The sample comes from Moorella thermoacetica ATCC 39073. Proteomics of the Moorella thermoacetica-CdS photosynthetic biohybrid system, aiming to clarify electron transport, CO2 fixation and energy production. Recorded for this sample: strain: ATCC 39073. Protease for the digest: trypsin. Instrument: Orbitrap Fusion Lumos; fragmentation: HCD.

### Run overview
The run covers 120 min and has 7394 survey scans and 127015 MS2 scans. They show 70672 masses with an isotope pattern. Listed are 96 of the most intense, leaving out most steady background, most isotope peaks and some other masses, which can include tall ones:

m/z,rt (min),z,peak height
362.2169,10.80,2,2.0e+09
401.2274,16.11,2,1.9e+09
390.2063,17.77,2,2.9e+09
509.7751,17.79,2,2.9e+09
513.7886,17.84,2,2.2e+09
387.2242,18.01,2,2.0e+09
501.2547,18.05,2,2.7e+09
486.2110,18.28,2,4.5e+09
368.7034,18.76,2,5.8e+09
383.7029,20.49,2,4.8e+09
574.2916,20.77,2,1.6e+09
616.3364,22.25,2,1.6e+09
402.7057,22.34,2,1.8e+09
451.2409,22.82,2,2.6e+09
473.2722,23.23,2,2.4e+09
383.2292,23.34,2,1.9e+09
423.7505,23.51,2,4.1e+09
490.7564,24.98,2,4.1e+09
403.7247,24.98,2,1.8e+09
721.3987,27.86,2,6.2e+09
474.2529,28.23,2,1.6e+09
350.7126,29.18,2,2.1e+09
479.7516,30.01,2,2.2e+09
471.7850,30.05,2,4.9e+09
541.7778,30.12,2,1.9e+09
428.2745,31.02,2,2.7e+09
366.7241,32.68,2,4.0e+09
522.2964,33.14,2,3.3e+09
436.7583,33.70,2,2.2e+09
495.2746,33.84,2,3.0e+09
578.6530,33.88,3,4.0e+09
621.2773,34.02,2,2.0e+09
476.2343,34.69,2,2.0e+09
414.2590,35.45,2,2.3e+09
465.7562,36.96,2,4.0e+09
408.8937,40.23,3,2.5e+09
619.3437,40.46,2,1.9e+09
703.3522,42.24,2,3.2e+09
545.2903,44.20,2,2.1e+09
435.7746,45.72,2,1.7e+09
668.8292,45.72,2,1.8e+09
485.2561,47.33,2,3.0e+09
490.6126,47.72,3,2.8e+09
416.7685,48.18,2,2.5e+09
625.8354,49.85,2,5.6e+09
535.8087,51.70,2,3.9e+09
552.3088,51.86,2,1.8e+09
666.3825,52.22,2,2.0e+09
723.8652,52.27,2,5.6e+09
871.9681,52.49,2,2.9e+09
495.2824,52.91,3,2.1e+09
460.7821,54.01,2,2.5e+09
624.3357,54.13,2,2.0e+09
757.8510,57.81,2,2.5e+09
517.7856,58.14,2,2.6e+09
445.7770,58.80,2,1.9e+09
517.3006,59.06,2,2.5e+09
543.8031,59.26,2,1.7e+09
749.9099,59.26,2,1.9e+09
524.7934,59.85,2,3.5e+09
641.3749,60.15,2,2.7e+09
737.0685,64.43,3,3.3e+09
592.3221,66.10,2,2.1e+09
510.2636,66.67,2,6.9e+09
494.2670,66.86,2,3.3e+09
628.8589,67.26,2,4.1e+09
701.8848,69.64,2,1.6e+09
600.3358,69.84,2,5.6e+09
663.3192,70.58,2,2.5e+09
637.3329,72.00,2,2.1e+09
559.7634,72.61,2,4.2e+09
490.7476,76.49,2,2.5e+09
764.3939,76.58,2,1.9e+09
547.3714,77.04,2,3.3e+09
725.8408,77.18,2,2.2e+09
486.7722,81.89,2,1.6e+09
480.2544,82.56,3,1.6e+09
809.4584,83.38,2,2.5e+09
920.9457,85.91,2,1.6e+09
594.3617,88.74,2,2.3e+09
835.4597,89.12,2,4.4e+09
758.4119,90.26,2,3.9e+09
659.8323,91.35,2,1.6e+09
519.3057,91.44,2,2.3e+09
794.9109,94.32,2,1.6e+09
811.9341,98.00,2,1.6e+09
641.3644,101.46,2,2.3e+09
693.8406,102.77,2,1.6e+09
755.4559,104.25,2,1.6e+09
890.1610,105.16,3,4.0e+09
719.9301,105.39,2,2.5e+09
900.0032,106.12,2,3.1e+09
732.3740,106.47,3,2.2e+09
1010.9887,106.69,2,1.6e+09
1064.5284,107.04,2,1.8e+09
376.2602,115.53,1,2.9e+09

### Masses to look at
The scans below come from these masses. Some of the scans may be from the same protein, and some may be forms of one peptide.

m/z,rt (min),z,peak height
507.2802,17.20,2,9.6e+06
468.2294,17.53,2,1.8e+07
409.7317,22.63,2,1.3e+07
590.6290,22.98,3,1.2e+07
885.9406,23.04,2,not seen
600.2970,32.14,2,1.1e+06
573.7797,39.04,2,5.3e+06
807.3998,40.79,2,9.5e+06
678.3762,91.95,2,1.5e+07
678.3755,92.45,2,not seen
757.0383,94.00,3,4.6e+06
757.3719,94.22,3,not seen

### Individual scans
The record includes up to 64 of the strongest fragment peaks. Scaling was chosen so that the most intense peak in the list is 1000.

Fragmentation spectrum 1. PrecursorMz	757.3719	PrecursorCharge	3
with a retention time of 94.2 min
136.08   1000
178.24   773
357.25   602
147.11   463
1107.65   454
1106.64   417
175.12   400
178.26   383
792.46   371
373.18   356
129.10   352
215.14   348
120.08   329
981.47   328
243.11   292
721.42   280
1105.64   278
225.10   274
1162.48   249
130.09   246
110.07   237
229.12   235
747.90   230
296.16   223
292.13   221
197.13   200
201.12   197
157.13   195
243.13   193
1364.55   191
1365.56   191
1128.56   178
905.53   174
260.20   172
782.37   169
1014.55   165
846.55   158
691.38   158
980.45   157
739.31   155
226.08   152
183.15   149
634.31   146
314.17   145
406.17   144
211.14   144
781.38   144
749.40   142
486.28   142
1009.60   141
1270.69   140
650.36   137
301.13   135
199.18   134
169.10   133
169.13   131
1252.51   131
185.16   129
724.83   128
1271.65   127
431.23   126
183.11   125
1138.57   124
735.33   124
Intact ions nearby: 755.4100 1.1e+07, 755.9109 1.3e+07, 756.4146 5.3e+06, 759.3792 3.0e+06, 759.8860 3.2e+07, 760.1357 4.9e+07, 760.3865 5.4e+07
Candidate sequences:
  IDAAYFHNDDMALAAYQVIK via the M+1 peak, probability 90%
Protein: Monosaccharide ABC transporter substrate-binding protein, CUT2 family (Moth_0699, Q2RKM1)
Assigned peaks:
ion	m/z
immonium H	110.07
immonium F	120.08
y1-H2O	129.10
y1-NH3	130.09
immonium Y	136.08
y1	147.11
a2	201.12
b2	229.12
y2	260.20
y6	721.42
b13 2+	739.31
y7	792.46
b10	1162.48
b12	1364.55
b12 M+1	1365.56

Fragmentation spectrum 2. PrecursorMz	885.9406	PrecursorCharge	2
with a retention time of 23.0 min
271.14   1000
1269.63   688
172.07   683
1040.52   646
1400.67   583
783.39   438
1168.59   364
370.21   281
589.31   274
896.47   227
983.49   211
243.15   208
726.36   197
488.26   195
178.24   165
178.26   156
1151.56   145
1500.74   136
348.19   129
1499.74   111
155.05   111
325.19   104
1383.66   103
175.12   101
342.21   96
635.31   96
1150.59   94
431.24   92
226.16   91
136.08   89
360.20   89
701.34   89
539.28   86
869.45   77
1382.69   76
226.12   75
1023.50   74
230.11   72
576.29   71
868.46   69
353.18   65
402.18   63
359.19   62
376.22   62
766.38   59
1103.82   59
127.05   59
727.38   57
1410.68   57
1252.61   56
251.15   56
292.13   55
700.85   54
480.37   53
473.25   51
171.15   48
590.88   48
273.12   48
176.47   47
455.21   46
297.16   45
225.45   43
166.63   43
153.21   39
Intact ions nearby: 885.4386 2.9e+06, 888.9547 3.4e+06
Candidate sequences:
  GNVVMTQGSLGHTGAQGR via the M+1 peak, probability 99%
Protein: Monosaccharide ABC transporter substrate-binding protein, CUT2 family (Moth_0699, Q2RKM1)
Assigned peaks:
ion	m/z
b2-NH3	155.05
b2	172.07
y1	175.12
int(TQ)	230.11
a3	243.15
b3	271.14
int(QGS)	273.12
a4	342.21
b4-NH3	353.18
y3	360.20
b4	370.21
y4	431.24
y5	488.26
y12-NH3 2+	576.29
y6	589.31
y13 2+	635.31
y14 2+	700.85
y7	726.36
y8	783.39
y9	896.47
y10	983.49
y11-NH3	1023.50
y11	1040.52
y12-NH3	1151.56
y12	1168.59
y13-NH3	1252.61
y13	1269.63
a15	1382.69
y14-NH3	1383.66
y14	1400.67
b15	1410.68
y15	1499.74
y15 M+1	1500.74

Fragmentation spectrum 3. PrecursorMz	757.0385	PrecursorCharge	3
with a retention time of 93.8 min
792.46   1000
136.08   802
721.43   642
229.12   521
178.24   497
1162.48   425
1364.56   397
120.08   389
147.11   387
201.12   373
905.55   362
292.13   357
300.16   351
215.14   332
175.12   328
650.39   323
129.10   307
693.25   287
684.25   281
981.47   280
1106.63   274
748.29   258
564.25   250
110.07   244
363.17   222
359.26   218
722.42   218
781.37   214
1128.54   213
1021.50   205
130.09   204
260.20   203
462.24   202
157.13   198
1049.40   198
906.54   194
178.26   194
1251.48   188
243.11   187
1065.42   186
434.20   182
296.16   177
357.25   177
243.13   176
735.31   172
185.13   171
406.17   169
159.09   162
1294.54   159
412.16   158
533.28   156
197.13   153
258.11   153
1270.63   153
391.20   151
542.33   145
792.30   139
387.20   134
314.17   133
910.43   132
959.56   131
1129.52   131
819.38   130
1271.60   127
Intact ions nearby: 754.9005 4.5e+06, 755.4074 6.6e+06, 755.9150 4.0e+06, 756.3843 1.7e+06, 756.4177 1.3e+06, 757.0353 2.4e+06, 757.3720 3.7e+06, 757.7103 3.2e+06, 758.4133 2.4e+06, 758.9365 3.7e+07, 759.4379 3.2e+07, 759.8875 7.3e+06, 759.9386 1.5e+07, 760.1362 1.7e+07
Candidate sequences:
  IDAAYFHNDDMALAAYQVIK, probability 99%
Protein: Monosaccharide ABC transporter substrate-binding protein, CUT2 family (Moth_0699, Q2RKM1)
Assigned peaks:
ion	m/z
immonium H	110.07
immonium F	120.08
y1-H2O	129.10
y1-NH3	130.09
immonium Y	136.08
y1	147.11
int(AL-CO)	157.13
int(AL)	185.13
a2	201.12
b2	229.12
int(DAA)	258.11
y2	260.20
int(YQ)	292.13
b3	300.16
y3	359.26
int(AYQ)	363.17
int(YQV)	391.20
int(AAYQ)	434.20
y5	650.39
y6	721.43
y7	792.46
y8	905.55
y9-NH3	959.56
b10	1162.48
b12	1364.56

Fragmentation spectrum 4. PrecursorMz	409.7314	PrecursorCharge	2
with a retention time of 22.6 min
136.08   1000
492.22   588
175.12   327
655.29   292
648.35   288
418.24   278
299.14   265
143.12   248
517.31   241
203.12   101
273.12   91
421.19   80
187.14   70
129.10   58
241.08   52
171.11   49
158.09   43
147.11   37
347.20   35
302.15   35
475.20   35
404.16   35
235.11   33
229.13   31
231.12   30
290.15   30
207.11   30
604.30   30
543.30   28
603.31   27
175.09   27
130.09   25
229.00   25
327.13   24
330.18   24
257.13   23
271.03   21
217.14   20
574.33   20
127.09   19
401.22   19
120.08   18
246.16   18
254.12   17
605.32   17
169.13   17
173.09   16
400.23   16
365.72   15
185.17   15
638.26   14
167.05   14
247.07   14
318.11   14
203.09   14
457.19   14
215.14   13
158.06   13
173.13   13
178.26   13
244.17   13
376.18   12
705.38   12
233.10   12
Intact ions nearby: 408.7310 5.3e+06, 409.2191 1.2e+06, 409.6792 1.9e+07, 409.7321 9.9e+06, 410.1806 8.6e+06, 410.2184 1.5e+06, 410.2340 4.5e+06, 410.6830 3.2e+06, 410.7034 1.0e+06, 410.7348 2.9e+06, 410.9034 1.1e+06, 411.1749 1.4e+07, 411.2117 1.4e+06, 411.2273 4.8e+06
Candidate sequences:
  GIMVATAR, probability 99%
Protein: Monosaccharide ABC transporter substrate-binding protein, CUT2 family (Moth_0699, Q2RKM1)
Assigned peaks:
ion	m/z
a2	143.12
y1-NH3	158.09
b2	171.11
y1	175.12
y2-NH3	229.13
y2	246.16
b3	302.15
y3-NH3	330.18
y3	347.20
y4-H2O	400.23
b4	401.22
y4	418.24
y5	517.31
y6	648.35

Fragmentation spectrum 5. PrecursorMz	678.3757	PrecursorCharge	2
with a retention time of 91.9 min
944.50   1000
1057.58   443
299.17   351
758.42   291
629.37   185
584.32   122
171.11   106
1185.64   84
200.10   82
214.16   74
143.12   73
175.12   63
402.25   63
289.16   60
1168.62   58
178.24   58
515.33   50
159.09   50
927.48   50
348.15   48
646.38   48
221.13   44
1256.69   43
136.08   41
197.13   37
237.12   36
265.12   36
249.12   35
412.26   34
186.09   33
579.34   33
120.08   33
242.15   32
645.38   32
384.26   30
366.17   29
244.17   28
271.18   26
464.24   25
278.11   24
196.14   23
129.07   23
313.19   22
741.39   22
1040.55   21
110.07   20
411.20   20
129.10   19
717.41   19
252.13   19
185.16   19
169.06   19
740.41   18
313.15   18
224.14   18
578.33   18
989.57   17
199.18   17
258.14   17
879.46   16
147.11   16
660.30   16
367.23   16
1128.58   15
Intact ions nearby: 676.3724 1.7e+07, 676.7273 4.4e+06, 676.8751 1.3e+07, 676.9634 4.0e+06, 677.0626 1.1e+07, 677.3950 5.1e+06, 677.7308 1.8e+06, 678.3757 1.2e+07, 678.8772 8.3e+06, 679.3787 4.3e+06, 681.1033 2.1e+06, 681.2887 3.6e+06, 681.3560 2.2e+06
Candidate sequences:
  VAQIWENLLNR, probability 99%
Protein: Monosaccharide ABC transporter substrate-binding protein, CUT2 family (Moth_0699, Q2RKM1)
Assigned peaks:
ion	m/z
a2	143.12
immonium W	159.09
b2	171.11
y1	175.12
int(AQ)	200.10
int(QI-CO)	214.16
int(QI)	242.15
a3	271.18
y2	289.16
b3	299.17
int(AQI)	313.19
a4	384.26
y3	402.25
b4	412.26
y7-NH3 2+	464.24
y4	515.33
y9-H2O 2+	584.32
y5	629.37
y6-H2O	740.41
y6-NH3	741.39
y6	758.42
y7-NH3	927.48
y7	944.50
y8-NH3	1040.55
y8	1057.58
y9-NH3	1168.62
y9	1185.64
y10	1256.69

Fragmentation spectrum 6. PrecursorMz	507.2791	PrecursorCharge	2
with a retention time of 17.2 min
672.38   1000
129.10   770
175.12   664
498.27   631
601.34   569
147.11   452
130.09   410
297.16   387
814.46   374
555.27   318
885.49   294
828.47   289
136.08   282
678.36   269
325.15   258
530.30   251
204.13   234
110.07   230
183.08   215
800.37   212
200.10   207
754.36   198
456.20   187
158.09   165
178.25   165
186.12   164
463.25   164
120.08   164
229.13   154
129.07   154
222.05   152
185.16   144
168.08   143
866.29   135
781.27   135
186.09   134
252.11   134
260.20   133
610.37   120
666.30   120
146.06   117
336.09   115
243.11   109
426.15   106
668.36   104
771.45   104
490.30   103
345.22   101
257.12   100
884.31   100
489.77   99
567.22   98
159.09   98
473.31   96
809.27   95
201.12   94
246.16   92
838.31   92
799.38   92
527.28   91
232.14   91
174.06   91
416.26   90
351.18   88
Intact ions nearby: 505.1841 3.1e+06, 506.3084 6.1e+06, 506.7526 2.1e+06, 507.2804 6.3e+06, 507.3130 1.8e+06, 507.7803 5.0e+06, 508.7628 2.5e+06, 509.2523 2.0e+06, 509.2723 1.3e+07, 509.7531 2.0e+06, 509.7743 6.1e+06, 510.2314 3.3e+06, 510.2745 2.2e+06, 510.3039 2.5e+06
Candidate sequences:
  AQGFHNVIK, probability 99%
Protein: Monosaccharide ABC transporter substrate-binding protein, CUT2 family (Moth_0699, Q2RKM1)
Assigned peaks:
ion	m/z
immonium H	110.07
immonium F	120.08
y1-H2O	129.10
y1-NH3	130.09
y1	147.11
b2-NH3	183.08
b2	200.10
a3	229.13
b3	257.12
y2	260.20
int(HNV)	351.18
int(GFHN)	456.20
y8-NH3 2+	463.25
y4	473.31
precursor-H2O 2+	498.27
y5	610.37
b7	754.36
y7	814.46

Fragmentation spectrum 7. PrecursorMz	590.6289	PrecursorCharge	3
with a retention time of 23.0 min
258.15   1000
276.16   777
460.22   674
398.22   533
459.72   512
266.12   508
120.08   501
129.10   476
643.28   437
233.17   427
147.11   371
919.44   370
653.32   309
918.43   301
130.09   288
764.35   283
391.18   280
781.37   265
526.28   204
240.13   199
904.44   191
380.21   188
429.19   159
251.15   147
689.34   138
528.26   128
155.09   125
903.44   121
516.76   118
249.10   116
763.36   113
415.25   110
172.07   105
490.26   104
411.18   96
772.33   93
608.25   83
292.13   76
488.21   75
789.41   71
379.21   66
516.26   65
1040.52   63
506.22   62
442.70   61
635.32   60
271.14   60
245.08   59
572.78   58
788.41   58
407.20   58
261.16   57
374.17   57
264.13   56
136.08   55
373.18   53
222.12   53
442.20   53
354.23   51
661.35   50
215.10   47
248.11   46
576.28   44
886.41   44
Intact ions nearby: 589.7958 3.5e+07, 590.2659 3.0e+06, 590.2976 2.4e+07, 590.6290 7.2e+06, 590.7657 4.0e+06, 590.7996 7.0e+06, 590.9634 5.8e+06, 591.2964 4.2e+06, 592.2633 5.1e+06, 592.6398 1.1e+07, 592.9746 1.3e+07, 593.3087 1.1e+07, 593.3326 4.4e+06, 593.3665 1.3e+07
Candidate sequences:
  GNVVMTQGSLGHTGAQGR, probability 60%
  none of these, probability 40%
Protein: Monosaccharide ABC transporter substrate-binding protein, CUT2 family (Moth_0699, Q2RKM1), if the peptide is right
Assigned peaks:
ion	m/z
b2	172.07
b3	271.14
y12-NH3 2+	576.28
y13 2+	635.32
y11	1040.52

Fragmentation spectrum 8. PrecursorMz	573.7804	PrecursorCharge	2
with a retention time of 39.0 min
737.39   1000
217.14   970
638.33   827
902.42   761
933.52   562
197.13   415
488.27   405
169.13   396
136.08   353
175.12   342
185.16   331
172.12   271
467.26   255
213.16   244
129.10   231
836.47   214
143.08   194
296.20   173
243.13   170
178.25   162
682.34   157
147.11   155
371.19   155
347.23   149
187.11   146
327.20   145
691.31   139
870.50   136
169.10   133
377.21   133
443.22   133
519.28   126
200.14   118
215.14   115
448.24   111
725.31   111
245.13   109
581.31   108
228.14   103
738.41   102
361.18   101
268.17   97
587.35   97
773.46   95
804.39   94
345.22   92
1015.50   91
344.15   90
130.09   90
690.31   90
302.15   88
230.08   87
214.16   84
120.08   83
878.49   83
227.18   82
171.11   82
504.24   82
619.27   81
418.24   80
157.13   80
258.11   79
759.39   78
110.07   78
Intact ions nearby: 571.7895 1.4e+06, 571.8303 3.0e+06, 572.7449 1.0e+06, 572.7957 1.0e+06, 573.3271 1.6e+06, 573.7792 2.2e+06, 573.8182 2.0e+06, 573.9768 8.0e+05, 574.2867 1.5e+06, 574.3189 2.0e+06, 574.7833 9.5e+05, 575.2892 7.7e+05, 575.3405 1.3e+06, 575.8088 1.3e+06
Candidate sequences:
  MIGYYAATEK, probability 99%
Protein: Monosaccharide ABC transporter substrate-binding protein, CUT2 family (Moth_0699, Q2RKM1)
Assigned peaks:
ion	m/z
y1-H2O	129.10
y1-NH3	130.09
immonium Y	136.08
y1	147.11
a2	217.14
b2	245.13
b3	302.15
y3	377.21
y4	448.24
y5	519.28
y6	682.34
y8	902.42
y9	1015.50

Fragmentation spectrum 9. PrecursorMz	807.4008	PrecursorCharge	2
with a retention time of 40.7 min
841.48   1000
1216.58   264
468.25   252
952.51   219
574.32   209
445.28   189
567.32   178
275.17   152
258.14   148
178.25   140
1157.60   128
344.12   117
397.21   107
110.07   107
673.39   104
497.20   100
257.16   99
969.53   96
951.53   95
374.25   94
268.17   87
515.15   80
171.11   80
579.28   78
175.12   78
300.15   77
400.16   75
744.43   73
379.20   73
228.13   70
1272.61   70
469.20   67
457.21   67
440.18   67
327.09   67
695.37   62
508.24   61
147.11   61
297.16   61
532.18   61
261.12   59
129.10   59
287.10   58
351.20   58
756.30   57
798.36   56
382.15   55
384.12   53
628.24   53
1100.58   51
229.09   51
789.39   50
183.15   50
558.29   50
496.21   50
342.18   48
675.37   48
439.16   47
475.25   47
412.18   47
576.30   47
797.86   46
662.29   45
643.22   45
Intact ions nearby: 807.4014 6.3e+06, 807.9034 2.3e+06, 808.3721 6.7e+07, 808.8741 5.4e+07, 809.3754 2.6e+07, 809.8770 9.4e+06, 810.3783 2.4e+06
Candidate sequences:
  IGGNDGMQPAVEAVQK, probability 99%
Protein: Monosaccharide ABC transporter substrate-binding protein, CUT2 family (Moth_0699, Q2RKM1)
Assigned peaks:
ion	m/z
y1-H2O	129.10
y1	147.11
b2	171.11
b3	228.13
int(GGN)	229.09
y2-H2O	257.16
y2-NH3	258.14
int(PAV)	268.17
y2	275.17
int(GND)	287.10
int(QPA)	297.16
int(AVE)	300.15
b4	342.18
int(GGND)	344.12
int(PAVE)	397.21
b5-NH3	440.18
y4	445.28
b5	457.21
int(PAVEA)	468.25
b6-H2O	496.21
b6-NH3	497.20
int(PAVEAV)	567.32
y5	574.32
b7-NH3	628.24
y6	673.39
y7	744.43
b8-NH3	756.30
y8	841.48
y9-H2O	951.53
y9-NH3	952.51
y9	969.53
y10	1100.58
y11	1157.60

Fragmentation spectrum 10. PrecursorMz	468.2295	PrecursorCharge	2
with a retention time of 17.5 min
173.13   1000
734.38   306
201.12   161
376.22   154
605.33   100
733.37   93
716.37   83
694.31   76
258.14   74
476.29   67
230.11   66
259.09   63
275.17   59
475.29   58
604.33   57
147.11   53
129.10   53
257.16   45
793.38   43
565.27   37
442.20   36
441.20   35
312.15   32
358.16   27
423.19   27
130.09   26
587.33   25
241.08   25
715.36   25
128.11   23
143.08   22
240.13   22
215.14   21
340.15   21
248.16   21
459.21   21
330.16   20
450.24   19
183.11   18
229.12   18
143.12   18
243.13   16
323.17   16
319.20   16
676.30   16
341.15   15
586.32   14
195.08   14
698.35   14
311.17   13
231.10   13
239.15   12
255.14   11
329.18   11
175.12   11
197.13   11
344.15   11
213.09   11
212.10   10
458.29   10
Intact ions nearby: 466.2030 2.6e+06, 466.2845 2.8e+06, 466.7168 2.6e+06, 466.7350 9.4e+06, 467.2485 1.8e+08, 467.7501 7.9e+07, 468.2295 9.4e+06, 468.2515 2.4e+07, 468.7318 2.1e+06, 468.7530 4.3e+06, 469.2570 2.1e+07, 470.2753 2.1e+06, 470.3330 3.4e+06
Candidate sequences:
  AAVEDMATK, probability 90%
Protein: Monosaccharide ABC transporter substrate-binding protein, CUT2 family (Moth_0699, Q2RKM1)
Assigned peaks:
ion	m/z
y1-H2O	129.10
y1-NH3	130.09
b2	143.08
y1	147.11
y2	248.16
y3	319.20
y4	450.24
y5	565.27
y6-H2O	676.30
y6	694.31
y7	793.38
Looks chimeric with: SLEEVTQK/2 at m/z 467.25, with b2 201.12, y2 275.17, b3 330.16, y3 376.22, b4 459.21, y4 475.29, y5 604.33, y6 733.37

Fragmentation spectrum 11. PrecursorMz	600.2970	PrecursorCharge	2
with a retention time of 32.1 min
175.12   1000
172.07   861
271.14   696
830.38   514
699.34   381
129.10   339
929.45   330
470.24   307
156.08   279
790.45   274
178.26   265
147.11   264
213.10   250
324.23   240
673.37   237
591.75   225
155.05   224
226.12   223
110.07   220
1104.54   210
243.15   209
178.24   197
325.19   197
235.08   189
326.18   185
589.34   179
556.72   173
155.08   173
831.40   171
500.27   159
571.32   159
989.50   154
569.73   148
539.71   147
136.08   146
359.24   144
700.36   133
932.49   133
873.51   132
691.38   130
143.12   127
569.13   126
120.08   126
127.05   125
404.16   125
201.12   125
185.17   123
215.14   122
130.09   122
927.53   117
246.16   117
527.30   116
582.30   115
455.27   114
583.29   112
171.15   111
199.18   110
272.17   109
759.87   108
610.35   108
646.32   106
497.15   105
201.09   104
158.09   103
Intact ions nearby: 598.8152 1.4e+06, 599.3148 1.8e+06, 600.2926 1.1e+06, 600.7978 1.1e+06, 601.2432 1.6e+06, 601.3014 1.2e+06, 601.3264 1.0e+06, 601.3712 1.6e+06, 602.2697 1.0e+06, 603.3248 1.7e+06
Candidate sequences:
  GNVVMTQGSLGH, probability 99%
Protein: Monosaccharide ABC transporter substrate-binding protein, CUT2 family (Moth_0699, Q2RKM1)
Assigned peaks:
ion	m/z
immonium H	110.07
b2-NH3	155.05
y1	156.08
b2	172.07
y2	213.10
a3	243.15
b3	271.14
y3	326.18
y5	470.24
y7	699.34
y8	830.38
y9	929.45

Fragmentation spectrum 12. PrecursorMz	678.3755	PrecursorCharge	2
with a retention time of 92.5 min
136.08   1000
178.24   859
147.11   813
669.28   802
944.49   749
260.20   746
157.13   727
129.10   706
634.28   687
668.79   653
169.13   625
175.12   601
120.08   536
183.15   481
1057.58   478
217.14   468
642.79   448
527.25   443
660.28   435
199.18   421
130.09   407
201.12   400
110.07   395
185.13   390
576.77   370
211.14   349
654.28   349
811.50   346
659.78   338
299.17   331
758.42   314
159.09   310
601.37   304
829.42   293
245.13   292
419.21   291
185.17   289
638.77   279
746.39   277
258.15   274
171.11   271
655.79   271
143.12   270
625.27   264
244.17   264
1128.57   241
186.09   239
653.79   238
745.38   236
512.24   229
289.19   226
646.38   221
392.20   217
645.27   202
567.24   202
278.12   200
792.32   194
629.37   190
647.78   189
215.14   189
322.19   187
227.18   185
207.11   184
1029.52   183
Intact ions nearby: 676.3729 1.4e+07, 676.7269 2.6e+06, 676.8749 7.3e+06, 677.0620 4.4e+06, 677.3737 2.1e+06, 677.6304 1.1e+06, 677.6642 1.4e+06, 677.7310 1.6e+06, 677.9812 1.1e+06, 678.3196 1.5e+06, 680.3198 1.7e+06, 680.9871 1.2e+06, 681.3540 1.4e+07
Same precursor as scan 5. The peaks in common include scan 5's b2, b3, y1, y5, y6, y7 and y8.
Candidate sequences:
  VAQIWENLLNR, probability 90%
Protein: Monosaccharide ABC transporter substrate-binding protein, CUT2 family (Moth_0699, Q2RKM1)
Assigned peaks:
ion	m/z
a2	143.12
immonium W	159.09
b2	171.11
y1	175.12
b3	299.17
y5	629.37
y6	758.42
y7	944.49
y8	1057.58

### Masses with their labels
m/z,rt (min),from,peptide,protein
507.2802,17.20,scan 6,AQGFHNVIK,"Monosaccharide ABC transporter substrate-binding protein, CUT2 family (Q2RKM1)"
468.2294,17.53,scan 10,AAVEDMATK,"Monosaccharide ABC transporter substrate-binding protein, CUT2 family (Q2RKM1)"
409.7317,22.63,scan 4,GIMVATAR,"Monosaccharide ABC transporter substrate-binding protein, CUT2 family (Q2RKM1)"
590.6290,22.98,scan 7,GNVVMTQGSLGHTGAQGR (uncertain),"Monosaccharide ABC transporter substrate-binding protein, CUT2 family (Q2RKM1), if the peptide is right"
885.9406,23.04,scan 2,GNVVMTQGSLGHTGAQGR via the M+1 peak,"Monosaccharide ABC transporter substrate-binding protein, CUT2 family (Q2RKM1)"
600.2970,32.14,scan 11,GNVVMTQGSLGH,"Monosaccharide ABC transporter substrate-binding protein, CUT2 family (Q2RKM1)"
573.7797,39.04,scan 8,MIGYYAATEK,"Monosaccharide ABC transporter substrate-binding protein, CUT2 family (Q2RKM1)"
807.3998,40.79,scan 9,IGGNDGMQPAVEAVQK,"Monosaccharide ABC transporter substrate-binding protein, CUT2 family (Q2RKM1)"
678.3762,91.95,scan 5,VAQIWENLLNR,"Monosaccharide ABC transporter substrate-binding protein, CUT2 family (Q2RKM1)"
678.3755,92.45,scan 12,VAQIWENLLNR,"Monosaccharide ABC transporter substrate-binding protein, CUT2 family (Q2RKM1)"
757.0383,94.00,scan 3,IDAAYFHNDDMALAAYQVIK,"Monosaccharide ABC transporter substrate-binding protein, CUT2 family (Q2RKM1)"
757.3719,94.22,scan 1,IDAAYFHNDDMALAAYQVIK via the M+1 peak,"Monosaccharide ABC transporter substrate-binding protein, CUT2 family (Q2RKM1)"

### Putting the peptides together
- Scans 1, 2, 3, 4, 5, 6, 8, 9, 10, 11 and 12: 9 peptides of Monosaccharide ABC transporter substrate-binding protein, CUT2 family (Moth_0699, Q2RKM1). These scans cover residues 95-103, 174-200, 220-230, 234-253, 263-286 and 298-307 of its 358 residues. Scan 7 may belong here too.